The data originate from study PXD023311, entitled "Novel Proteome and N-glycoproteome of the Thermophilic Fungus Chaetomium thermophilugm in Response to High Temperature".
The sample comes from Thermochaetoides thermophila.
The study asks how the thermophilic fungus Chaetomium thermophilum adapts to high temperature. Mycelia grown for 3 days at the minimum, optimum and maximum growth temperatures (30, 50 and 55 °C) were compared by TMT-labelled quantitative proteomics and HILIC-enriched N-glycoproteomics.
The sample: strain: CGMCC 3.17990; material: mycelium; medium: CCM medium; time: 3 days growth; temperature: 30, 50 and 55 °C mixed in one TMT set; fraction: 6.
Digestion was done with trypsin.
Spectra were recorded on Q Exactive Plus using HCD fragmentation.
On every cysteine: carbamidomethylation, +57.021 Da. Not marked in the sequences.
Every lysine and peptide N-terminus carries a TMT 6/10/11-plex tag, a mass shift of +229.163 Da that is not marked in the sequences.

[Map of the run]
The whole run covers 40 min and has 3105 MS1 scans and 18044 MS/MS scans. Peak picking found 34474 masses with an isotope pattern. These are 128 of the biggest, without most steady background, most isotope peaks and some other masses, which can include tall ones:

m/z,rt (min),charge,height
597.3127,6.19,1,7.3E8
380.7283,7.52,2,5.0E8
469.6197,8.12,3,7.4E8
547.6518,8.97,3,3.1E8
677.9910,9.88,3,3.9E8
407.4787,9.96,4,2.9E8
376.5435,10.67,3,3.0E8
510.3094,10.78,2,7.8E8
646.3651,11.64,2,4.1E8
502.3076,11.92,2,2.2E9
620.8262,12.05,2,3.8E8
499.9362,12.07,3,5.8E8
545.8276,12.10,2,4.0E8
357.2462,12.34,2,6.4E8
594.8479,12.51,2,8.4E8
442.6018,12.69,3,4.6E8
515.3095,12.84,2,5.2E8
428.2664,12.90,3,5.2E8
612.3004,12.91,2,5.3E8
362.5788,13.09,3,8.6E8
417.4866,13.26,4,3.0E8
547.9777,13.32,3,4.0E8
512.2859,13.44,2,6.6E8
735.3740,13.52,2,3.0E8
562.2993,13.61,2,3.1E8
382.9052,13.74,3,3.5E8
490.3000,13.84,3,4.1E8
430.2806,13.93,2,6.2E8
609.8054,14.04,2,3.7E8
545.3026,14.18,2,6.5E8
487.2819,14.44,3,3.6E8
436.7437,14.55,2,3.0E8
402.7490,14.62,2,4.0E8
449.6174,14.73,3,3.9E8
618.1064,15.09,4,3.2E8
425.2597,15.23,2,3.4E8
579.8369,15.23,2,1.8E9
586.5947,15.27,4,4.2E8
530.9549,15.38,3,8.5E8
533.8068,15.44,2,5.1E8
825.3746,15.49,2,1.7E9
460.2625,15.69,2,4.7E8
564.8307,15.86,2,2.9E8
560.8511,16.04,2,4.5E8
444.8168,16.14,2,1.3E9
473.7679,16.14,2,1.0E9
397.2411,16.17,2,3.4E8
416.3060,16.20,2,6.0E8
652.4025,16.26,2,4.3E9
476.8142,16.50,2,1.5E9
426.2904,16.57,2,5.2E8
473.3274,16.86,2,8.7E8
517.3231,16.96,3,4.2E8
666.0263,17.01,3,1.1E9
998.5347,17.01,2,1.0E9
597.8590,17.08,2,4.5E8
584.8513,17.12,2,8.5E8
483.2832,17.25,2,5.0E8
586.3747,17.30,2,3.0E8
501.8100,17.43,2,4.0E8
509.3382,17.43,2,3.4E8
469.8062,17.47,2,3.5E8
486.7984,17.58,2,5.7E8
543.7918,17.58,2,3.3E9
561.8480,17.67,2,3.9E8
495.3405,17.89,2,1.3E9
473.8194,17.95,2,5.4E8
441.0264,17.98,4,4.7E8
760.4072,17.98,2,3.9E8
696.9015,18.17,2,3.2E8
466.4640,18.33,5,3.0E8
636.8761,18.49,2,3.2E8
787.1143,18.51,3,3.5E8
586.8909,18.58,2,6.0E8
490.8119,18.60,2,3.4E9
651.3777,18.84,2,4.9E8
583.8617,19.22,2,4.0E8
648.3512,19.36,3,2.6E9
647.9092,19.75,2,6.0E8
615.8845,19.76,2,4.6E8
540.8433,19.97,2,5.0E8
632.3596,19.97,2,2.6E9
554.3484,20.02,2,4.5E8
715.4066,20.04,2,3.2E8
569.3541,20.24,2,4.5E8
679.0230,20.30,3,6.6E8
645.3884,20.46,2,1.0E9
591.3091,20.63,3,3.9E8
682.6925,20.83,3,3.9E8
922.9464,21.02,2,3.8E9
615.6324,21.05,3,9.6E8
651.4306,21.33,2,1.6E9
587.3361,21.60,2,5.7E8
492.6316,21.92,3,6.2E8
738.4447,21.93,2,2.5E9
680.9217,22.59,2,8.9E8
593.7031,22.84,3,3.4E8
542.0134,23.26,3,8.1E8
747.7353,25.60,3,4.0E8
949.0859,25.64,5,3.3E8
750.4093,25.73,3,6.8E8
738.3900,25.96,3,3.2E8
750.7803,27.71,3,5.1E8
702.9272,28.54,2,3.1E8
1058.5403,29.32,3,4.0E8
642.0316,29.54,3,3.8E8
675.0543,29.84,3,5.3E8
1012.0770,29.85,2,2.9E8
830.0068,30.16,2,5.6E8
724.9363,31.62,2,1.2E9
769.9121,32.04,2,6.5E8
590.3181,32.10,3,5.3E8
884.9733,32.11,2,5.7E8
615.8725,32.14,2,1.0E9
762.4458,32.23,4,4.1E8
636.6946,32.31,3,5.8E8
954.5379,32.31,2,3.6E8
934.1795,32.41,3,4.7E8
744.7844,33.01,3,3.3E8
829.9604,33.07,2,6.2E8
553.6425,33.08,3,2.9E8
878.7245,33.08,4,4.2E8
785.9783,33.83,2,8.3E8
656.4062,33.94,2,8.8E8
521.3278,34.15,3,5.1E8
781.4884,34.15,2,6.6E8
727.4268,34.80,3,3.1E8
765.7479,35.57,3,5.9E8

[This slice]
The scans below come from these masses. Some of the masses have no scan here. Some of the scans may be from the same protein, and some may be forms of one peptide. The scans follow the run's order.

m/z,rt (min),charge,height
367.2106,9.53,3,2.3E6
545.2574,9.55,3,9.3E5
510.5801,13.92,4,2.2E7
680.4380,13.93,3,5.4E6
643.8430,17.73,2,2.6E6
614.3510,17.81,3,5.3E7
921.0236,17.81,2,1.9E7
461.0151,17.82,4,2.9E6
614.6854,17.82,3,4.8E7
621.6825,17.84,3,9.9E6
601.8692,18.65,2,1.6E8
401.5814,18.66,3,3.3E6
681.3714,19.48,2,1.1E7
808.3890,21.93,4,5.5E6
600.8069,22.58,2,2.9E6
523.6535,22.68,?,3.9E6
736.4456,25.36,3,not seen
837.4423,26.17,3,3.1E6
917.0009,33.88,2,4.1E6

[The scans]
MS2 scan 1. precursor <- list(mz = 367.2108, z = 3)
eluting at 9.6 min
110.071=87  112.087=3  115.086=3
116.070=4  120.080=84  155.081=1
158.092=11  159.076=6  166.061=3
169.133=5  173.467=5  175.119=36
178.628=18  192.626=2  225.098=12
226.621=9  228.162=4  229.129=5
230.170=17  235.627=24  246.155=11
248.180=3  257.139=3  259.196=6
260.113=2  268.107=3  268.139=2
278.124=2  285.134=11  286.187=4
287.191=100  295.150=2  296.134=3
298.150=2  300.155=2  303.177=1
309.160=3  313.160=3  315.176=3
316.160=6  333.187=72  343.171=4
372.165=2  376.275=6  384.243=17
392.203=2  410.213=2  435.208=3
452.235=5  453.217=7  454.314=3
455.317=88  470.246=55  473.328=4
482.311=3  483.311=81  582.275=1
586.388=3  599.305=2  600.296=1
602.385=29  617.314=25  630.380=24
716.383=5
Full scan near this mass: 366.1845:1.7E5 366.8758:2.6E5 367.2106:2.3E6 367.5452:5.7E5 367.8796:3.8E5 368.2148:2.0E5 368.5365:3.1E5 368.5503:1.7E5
Candidate sequences:
#1 GPVFHSAR 0.99
Assignments: b1 287.191, a3 455.317, imm(H) 110.071, imm(F) 120.080, b3 483.311, y3 333.187, y4 470.246, y1 175.119, a4 602.385, y5 617.314, y4++ 235.627, b4 630.380, cleaved tag 230.170, b2 384.243, internal-HS 225.098, y2 246.155, y1-NH3 158.092, internal-FH 285.134, y4-H2O++ 226.621, y4-NH3 453.217, y3-NH3 316.160, a1 259.196, internal-SA 159.076, y4-H2O 452.235, y2-NH3 229.129, y6 716.383, internal-FH-CO 257.139, internal-HSA 296.134, imm(R-NH3) 112.087, y3-H2O 315.176, y5++ 309.160, internal-FHS 372.165, y5-H2O 599.305, y5-H2O++ 300.155, internal-HSA-H2O 278.124

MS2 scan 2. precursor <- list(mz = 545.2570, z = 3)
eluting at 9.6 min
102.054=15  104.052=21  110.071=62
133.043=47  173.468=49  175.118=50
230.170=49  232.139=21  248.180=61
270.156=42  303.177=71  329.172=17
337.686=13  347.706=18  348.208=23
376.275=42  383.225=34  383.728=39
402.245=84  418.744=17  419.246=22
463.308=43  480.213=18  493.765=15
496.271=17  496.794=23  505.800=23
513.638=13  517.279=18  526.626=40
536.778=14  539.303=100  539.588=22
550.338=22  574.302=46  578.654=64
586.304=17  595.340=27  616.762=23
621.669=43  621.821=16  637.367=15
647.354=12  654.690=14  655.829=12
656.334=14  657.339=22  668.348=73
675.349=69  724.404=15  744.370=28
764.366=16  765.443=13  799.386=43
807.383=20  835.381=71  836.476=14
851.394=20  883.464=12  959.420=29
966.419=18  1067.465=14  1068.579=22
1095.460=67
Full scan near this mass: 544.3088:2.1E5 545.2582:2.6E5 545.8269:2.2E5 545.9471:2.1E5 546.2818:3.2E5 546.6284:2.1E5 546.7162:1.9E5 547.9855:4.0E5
Candidate sequences:
#1 GETGTCMEHVAGR 0.99
Assignments: y5 539.303, y4 402.245, y6 668.348, b6 835.381, y3 303.177, b5 675.349, b8 1095.460, imm(H) 110.071, y1 175.118, cleaved tag 230.170, imm(C(cam)) 133.043, b4 574.302, y7 799.386, y5++ 270.156, y8 959.420, b9++ 616.762, b5-H2O 657.339, imm(M) 104.052, y2 232.139, a6 807.383, b7 966.419, b3 517.279, y8++ 480.213, imm(E) 102.054, a8 1067.465, a5 647.354

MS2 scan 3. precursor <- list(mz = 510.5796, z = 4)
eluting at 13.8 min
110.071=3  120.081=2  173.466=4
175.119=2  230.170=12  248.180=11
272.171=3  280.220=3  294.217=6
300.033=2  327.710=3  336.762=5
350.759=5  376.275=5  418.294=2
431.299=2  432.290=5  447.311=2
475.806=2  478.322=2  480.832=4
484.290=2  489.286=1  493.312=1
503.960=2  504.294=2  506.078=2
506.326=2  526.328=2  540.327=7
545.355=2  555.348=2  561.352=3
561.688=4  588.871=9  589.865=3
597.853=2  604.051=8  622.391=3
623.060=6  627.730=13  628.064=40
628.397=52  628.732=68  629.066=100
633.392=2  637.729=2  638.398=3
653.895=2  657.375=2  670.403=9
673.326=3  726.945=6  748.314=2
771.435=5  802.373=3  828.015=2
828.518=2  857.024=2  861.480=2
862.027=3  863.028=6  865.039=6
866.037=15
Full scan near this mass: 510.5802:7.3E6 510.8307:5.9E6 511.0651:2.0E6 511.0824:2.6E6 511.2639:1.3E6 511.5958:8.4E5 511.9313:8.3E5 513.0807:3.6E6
Candidate sequences:
#1 KIYSEVQKK 0.90
Assignments: cleaved tag 230.170, y7++ 670.403, y6++ 588.871, b5++ 540.327, y8++ 726.945, b1++ 294.217, y1 376.275, b2++ 350.759, b3++ 432.290, y4++ 480.832, b6++ 589.865, y5++ 545.355, y3++ 431.299, b7++ 653.895, b8+++ 555.348, precursor-NH3++++ 506.326, b4++ 475.806, precursor-H2O++++ 506.078

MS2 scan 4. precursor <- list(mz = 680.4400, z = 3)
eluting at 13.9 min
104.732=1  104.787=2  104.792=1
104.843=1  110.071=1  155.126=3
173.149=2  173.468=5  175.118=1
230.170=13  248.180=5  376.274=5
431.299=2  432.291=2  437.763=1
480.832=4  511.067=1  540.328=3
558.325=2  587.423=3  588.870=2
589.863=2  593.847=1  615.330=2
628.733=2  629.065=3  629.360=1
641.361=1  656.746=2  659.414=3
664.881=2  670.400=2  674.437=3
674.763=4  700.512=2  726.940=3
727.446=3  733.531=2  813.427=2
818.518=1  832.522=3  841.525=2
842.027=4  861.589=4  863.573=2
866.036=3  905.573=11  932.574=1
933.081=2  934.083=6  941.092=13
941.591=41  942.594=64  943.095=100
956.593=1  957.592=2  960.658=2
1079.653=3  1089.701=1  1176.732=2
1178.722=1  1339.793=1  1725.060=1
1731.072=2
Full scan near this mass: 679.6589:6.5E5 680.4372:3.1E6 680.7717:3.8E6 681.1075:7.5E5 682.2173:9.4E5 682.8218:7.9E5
Same neutral mass as scan 3, at another charge and at about the same time. The peaks in common include that scan's b5++, b6++, y1, y3++, y4++, y6++, y7++ and y8++.
Candidate sequences:
#1 KIYSEVQKK 0.99
Assignments: cleaved tag 230.170, y1 376.274, precursor-NH3+++ 674.763, y4++ 480.832, y3 861.589, y8++ isotope 727.446, b8++ 832.522, y8++ 726.940, b1 587.423, b5 1079.653, precursor-H2O+++ 674.437, b5++ 540.328, y7++ 670.400, b2 700.512, y3++ 431.299, y2 733.531, y6 1176.732, y4 960.658, y6++ 588.870, b3 863.573, b6++ 589.863, b3++ 432.291, b6 1178.722, y5 1089.701, y7 1339.793

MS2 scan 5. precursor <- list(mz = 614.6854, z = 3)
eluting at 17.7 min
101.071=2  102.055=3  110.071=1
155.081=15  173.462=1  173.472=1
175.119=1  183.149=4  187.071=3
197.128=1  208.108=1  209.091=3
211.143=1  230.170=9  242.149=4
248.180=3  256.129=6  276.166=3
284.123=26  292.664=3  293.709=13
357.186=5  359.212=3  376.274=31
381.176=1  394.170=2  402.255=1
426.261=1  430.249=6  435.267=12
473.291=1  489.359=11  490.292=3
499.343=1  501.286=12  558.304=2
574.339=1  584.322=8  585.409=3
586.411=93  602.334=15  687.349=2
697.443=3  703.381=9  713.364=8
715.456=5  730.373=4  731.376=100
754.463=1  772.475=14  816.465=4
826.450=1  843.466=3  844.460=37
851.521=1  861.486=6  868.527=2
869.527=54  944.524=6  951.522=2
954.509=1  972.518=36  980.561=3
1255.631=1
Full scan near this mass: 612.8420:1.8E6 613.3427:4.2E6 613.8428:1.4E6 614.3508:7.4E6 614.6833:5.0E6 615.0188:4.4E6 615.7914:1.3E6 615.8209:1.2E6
Candidate sequences:
#1 EAATEIQPGEPIK with an M+1 precursor 0.99
Assignments: b5 731.376, y3 586.411, y6 869.527, b6 844.460, b7 972.518, y1 376.274, internal-PGE 284.123, b4 602.334, internal-PG 155.081, y5 772.475, y3++ 293.709, y6++ 435.267, b3 501.286, y2 489.359, a5 703.381, cleaved tag 230.170, b4-H2O 584.322, b5-H2O 713.364, a7 944.524, b2 430.249, y4 715.456, a6 816.465, internal-PI-CO 183.149, internal-IQ 242.149, b1 359.212, imm(E) 102.055, internal-GE 187.071, y7-H2O++ 490.292, y4-H2O 697.443, y7-NH3 980.561, imm(Q) 101.071, y6-H2O 851.521, internal-PGEP 381.176, b6-H2O 826.450, b10 1255.631, y5-H2O 754.463, b7-H2O 954.509, y6-H2O++ 426.261, a3 473.291, a4 574.339, internal-PI 211.143, a2 402.255

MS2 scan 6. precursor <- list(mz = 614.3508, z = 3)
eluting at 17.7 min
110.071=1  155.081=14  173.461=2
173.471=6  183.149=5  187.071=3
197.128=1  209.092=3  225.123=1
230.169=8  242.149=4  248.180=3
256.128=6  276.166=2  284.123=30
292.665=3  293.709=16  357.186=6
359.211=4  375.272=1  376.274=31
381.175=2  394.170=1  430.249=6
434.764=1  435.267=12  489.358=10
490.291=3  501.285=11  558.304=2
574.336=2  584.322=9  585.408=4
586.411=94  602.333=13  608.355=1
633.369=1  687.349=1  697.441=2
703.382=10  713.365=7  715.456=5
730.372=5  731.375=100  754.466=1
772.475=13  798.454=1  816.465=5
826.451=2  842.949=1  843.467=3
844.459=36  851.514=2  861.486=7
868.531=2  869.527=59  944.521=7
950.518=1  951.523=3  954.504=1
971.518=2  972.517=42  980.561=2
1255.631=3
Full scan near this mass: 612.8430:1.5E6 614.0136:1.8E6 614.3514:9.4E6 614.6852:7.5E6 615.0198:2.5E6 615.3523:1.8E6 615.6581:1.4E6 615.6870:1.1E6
Candidate sequences:
#1 EAATEIQPGEPIK 0.99
Assignments: b5 731.375, y3 586.411, y6 869.527, b7 972.517, b6 844.459, y1 376.274, internal-PGE 284.123, y3++ 293.709, internal-PG 155.081, b4 602.333, y5 772.475, y6++ 435.267, b3 501.285, y2 489.358, a5 703.382, b4-H2O 584.322, cleaved tag 230.169, b5-H2O 713.365, a7 944.521, b2 430.249, a6 816.465, y4 715.456, internal-IQ 242.149, b1 359.211, y7-H2O++ 490.291, internal-GE 187.071, b10 1255.631, y4-H2O 697.441, b6-H2O 826.451, y7-NH3 980.561, internal-PGEP 381.175, y6-H2O 851.514, a4 574.336, y5-H2O 754.466, b7-H2O 954.504

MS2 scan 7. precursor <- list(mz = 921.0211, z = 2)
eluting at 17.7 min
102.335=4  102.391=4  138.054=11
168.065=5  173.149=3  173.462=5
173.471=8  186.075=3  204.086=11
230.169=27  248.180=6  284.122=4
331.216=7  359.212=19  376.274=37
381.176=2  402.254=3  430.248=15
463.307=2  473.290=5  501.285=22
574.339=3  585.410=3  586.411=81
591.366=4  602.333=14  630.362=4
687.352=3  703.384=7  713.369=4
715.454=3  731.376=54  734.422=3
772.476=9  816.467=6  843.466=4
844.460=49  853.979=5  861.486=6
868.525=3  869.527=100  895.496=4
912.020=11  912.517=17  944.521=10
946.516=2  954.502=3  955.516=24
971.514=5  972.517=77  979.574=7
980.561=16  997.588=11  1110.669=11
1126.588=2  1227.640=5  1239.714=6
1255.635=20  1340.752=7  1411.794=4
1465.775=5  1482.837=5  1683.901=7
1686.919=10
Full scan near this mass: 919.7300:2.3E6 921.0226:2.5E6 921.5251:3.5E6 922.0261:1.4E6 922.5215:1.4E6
Same neutral mass as scan 6, at another charge and at about the same time. The peaks in common include that scan's b6, b7, b10, y1, y3, y4, y5 and y6.
Candidate sequences:
#1 EAATEIQPGEPIK 0.99
Assignments: y6 869.527, y3 586.411, b7 972.517, b5 731.376, b6 844.460, y1 376.274, cleaved tag 230.169, b3 501.285, b10 1255.635, b1 359.212, precursor-NH3++ 912.517, y7-NH3 980.561, b2 430.248, b4 602.333, precursor-H2O++ 912.020, y8 1110.669, y7 997.588, a7 944.521, y5 772.476, a5 703.384, y7-H2O 979.574, y10 1340.752, a1 331.216, a6 816.467, y9 1239.714, a10 1227.640, a3 473.290, y12 1482.837, b12 1465.775, y11 1411.794, internal-PGE 284.122, b5-H2O 713.369, y4 715.454, a2 402.254, b7-H2O 954.502, a4 574.339, b9 1126.588, internal-PGEP 381.176

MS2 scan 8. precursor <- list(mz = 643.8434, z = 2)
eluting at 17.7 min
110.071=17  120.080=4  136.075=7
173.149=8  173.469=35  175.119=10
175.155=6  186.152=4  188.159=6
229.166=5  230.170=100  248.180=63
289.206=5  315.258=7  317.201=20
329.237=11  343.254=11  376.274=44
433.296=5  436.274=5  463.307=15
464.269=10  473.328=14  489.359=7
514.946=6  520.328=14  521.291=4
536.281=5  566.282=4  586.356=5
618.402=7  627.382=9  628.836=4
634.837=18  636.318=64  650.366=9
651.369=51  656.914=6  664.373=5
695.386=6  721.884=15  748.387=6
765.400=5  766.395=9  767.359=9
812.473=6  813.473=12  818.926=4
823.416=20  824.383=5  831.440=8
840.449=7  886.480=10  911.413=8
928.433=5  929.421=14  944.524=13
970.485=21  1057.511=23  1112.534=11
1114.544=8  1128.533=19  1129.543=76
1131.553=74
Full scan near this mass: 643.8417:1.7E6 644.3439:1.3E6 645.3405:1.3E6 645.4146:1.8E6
Candidate sequences:
#1 SFGDMGSK 0.99
Assignments: cleaved tag 230.170, b4 636.318, y4 651.369, y1 376.274, y7 970.485, y6 823.416, b1 317.201, precursor-H2O++ 634.837, y2 463.307, y3 520.328, b2 464.269, b5 767.359, y5 766.395, b7 911.413, y5-H2O 748.387, a2 436.274, a1 289.206, b6 824.383, b3 521.291, imm(F) 120.080

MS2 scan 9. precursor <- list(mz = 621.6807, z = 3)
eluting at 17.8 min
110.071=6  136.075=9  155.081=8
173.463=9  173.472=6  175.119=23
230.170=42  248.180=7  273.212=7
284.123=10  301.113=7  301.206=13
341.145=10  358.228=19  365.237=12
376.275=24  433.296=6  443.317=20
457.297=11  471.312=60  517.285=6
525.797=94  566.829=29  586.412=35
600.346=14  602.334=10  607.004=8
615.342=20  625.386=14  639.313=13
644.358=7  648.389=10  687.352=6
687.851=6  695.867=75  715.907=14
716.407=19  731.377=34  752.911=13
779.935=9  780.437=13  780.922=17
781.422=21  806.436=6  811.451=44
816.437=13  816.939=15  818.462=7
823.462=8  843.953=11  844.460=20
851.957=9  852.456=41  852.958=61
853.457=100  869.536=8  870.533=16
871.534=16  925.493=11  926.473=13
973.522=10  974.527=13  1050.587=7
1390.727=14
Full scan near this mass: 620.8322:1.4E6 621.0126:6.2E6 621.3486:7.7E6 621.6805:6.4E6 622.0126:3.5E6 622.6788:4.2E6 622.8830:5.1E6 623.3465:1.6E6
Candidate sequences: none found

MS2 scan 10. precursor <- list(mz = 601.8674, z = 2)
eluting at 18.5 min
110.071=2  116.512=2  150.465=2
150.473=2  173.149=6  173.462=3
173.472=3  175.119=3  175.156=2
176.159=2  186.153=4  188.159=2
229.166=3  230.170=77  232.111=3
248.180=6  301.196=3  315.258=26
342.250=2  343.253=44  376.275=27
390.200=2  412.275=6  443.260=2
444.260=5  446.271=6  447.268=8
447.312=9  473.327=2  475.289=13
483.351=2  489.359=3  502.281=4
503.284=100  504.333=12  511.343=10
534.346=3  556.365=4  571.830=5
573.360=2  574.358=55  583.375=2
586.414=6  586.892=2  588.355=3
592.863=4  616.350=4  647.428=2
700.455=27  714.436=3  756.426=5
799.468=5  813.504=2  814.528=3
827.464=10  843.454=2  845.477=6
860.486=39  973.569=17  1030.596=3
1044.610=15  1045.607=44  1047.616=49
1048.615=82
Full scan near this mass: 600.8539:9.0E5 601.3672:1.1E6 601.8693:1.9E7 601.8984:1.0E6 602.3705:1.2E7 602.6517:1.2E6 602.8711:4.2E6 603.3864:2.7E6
Candidate sequences:
#1 LCVPGAK 0.99
Assignments: b2 503.284, cleaved tag 230.170, a3 574.358, b1 343.253, y6 860.486, y5 700.455, y1 376.275, a1 315.258, a2 475.289, y3 504.333, b6 827.464, y2 447.312, a6 799.468, b5 756.426, precursor-H2O++ 592.863, y4++ 301.196, y6-NH3 843.454, y4-H2O 583.375

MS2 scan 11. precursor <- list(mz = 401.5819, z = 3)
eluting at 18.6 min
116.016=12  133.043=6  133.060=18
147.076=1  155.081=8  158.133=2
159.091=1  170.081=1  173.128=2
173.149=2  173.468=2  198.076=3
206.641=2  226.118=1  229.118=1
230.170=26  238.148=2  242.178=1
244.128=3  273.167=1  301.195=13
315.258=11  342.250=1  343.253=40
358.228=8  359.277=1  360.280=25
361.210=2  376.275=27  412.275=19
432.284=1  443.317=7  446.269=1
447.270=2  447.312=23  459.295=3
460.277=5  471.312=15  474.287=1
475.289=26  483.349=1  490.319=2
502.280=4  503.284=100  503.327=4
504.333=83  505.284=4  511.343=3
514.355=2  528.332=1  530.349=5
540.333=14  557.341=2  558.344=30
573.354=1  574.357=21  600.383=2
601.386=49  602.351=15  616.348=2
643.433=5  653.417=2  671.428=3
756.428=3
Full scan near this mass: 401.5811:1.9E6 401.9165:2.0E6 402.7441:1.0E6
The same neutral mass as scan 10, in a different charge state and at about the same time. The peaks in common include scan 10's b1, b2, b5, y1, y2, y3 and y4++.
Candidate sequences:
#1 LCVPGAK 0.99
Assignments: b2 503.284, y3 504.333, y4 601.386, b1 343.253, y1 376.275, a2 475.289, cleaved tag 230.170, y2 447.312, a3 574.357, b3 602.351, y4++ 301.195, a1 315.258, internal-PG 155.081, imm(C(cam)) 133.043, b5 756.428, internal-PGA 226.118

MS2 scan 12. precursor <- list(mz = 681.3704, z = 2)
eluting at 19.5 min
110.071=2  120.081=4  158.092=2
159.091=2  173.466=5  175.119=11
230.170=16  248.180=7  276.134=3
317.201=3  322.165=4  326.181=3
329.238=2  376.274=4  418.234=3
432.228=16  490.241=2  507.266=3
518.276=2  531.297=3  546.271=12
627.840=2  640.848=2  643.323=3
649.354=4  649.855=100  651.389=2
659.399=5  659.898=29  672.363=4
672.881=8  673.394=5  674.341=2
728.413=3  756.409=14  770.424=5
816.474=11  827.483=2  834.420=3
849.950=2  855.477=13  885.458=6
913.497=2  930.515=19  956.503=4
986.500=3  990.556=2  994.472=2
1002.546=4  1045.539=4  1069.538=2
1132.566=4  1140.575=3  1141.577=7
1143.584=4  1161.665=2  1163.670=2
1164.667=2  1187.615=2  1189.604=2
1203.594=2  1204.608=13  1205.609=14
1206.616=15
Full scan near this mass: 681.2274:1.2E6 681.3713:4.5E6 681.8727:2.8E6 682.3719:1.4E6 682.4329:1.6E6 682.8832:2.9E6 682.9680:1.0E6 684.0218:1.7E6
Candidate sequences:
#1 SDNPLVFQGR 0.99
Assignments: y8 930.515, cleaved tag 230.170, b2 432.228, b5 756.409, b6 855.477, b3 546.271, y7 816.474, y1 175.119, precursor-H2O++ 672.363, b7 1002.546, y9 1045.539, imm(F) 120.081, y4 507.266, a5 728.413, b4 643.323, b1 317.201, y4-NH3 490.241, b9 1187.615, y1-NH3 158.092, a6 827.483, a3 518.276

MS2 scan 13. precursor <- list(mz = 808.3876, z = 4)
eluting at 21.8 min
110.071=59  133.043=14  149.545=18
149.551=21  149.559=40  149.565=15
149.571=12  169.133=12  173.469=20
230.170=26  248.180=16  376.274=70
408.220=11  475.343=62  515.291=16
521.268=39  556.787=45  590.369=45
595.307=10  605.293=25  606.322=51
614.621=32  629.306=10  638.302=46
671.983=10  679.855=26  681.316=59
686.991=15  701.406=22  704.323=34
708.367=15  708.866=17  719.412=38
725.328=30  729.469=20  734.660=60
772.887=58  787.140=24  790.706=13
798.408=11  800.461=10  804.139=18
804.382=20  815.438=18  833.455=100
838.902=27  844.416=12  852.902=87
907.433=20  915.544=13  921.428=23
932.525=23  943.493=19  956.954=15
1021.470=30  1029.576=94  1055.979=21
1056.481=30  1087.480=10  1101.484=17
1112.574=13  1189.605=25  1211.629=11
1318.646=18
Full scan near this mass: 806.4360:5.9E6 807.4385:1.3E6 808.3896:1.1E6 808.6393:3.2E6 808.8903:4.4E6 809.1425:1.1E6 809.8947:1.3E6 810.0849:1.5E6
Candidate sequences:
#1 RWENPEAVFGECHAECPVNEDVK 0.99
Assignments: y5 833.455, y7 1029.576, b12++ 852.902, y1 376.274, y2 475.343, b16+++ 734.660, imm(H) 110.071, b15+++ 681.316, b11++ 772.887, b8++ 606.322, b14+++ 638.302, b7++ 556.787, y3 590.369, b6++ 521.268, y4 719.412, b13+++ 614.621, b15++ 1021.470, cleaved tag 230.170, b9++ 679.855, y8 1189.605, y6 932.525, b13++ 921.428, y4-H2O 701.406, b4 815.438, precursor-NH3++++ 804.139, y9 1318.646, b10++ isotope 708.866, b16++ 1101.484, y7++ 515.291, b14++ 956.954, b10++ 708.367, imm(C(cam)) 133.043, b7 1112.574, b8 1211.629, b4++ 408.220, b4-NH3 798.408, y8++ 595.307

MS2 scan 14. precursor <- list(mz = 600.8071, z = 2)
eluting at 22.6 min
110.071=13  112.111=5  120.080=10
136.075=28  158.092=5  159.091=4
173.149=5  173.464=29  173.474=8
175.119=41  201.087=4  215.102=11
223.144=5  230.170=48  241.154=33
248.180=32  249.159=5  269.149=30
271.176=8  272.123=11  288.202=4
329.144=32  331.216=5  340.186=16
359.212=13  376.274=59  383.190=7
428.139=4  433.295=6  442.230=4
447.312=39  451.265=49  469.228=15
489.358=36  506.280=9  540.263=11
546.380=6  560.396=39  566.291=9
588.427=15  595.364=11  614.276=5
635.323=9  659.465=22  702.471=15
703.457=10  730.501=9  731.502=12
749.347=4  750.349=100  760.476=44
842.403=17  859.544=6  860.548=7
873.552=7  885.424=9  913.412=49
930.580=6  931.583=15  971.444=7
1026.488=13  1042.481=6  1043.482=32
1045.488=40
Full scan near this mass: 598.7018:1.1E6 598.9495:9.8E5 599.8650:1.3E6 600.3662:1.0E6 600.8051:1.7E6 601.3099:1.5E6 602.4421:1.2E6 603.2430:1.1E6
Candidate sequences:
#1 EFEDYIR 0.99
Assignments: b4 750.349, y3 451.265, b5 913.412, cleaved tag 230.170, y1 175.119, imm(Y) 136.075, y6 842.403, b1 359.212, b6 1026.488, imm(F) 120.080, b2 506.280, b3 635.323, y4 566.291, y2-NH3 271.176, a1 331.216, y1-NH3 158.092, y2 288.202

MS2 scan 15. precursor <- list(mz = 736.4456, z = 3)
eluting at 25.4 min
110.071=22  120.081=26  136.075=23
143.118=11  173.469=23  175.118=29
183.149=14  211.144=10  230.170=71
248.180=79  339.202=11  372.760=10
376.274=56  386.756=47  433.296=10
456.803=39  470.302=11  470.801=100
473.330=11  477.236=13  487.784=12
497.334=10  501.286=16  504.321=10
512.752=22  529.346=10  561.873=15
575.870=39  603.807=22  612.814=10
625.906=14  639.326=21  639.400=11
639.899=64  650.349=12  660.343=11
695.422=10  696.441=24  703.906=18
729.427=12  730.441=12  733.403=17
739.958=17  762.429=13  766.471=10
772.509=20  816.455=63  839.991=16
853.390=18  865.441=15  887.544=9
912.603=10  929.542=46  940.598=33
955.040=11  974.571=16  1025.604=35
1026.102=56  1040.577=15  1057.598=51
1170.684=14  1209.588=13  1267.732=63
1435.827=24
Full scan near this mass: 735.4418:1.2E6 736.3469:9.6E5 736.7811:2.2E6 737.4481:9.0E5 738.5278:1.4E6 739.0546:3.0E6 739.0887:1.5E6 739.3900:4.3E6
Candidate sequences:
#1 NKAPAPIQISAEQLLR 0.99
Assignments: b5++ 470.801, cleaved tag 230.170, b8++ 639.899, y11 1267.732, y7 816.455, y9 1057.598, b3++ 386.756, y8 929.542, b7++ 575.870, b5 940.598, y1 175.118, y13 1435.827, b9++ 696.441, b3 772.509, b10++ 739.958, b12++ 839.991, y9-NH3 1040.577, internal-PI-CO 183.149, y10 1170.684, precursor-H2O+++ 730.441, y6 729.427, internal-PIQ 339.202, y4 529.346, internal-PI 211.144, a5 912.603, b11-H2O++ 766.471

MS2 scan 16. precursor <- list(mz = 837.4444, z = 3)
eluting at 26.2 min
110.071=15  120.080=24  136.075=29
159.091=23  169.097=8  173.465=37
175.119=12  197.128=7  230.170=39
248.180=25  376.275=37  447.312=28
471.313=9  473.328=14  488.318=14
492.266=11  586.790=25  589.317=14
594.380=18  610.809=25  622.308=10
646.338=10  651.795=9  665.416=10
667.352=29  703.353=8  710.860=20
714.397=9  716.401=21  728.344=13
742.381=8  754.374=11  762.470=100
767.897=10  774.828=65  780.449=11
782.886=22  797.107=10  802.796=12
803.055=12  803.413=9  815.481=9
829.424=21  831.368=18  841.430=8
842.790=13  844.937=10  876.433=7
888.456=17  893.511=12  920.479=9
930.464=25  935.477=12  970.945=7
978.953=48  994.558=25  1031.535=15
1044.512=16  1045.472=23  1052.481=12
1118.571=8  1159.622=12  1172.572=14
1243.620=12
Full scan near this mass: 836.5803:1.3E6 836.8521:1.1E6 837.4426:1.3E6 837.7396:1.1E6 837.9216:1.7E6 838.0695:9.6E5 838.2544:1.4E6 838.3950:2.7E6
Candidate sequences:
#1 IQNEDTNQAGTITMPAFAK with an M+2 precursor 0.99
Assignments: y5 762.470, cleaved tag 230.170, y1 376.275, y2 447.312, b6 930.464, y7 994.558, imm(F) 120.080, b5 829.424, y3 594.380, b7 1044.512, b8 1172.572, b9 1243.620, y6 893.511, y4 665.416, b4 714.397, b2 471.313

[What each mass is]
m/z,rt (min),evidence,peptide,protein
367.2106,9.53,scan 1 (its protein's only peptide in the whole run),GPVFHSAR,Uncharacterized protein (G0S2V2) (rests on one peptide)
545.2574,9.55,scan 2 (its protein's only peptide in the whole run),GETGTCMEHVAGR,Uncharacterized protein (G0S2T1) (rests on one peptide)
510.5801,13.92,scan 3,KIYSEVQKK,Putative curved DNA-binding protein (G0S4S7)
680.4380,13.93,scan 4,KIYSEVQKK,Putative curved DNA-binding protein (G0S4S7)
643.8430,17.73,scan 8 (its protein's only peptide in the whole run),SFGDMGSK,PPM-type phosphatase domain-containing protein (G0RYJ6) (rests on one peptide)
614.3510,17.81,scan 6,EAATEIQPGEPIK,Putative curved DNA-binding protein (G0S4S7)
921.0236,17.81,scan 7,EAATEIQPGEPIK,Putative curved DNA-binding protein (G0S4S7)
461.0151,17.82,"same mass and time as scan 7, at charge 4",EAATEIQPGEPIK,Putative curved DNA-binding protein (G0S4S7)
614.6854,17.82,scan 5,EAATEIQPGEPIK with an M+1 precursor,Putative curved DNA-binding protein (G0S4S7)
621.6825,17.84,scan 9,not assigned,-
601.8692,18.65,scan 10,LCVPGAK,Putative curved DNA-binding protein (G0S4S7)
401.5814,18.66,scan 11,LCVPGAK,Putative curved DNA-binding protein (G0S4S7)
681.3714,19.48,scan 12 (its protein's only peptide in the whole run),SDNPLVFQGR,NUP133 (rests on one peptide)
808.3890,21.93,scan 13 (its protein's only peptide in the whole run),RWENPEAVFGECHAECPVNEDVK,DUF1996 domain-containing protein (G0S751) (rests on one peptide)
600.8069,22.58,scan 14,EFEDYIR,Pre-mRNA splicing protein (G0S0H7)
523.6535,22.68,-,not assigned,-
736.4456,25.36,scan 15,NKAPAPIQISAEQLLR,Pre-mRNA splicing protein (G0S0H7)
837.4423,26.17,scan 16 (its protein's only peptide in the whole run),IQNEDTNQAGTITMPAFAK with an M+2 precursor,PPM-type phosphatase domain-containing protein (G0RYJ6) (rests on one peptide)
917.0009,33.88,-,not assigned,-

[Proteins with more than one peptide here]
- Scans 3, 4, 5, 6, 7, 10 and 11: 3 peptides of Putative curved DNA-binding protein (CTHT_0023380, G0S4S7, Chaetomium thermophilum). These scans cover residues 38-44, 97-109 and 282-290 of its 415 residues.
- Scans 8 and 16: 2 peptides of PPM-type phosphatase domain-containing protein (CTHT_0006930, G0RYJ6, Chaetomium thermophilum). These scans cover residues 79-97 and 343-350 of its 462 residues.
- Scans 14 and 15: 2 peptides of Pre-mRNA splicing protein (CTHT_0010060, G0S0H7, Chaetomium thermophilum). These scans cover residues 12-27 and 60-66 of its 687 residues.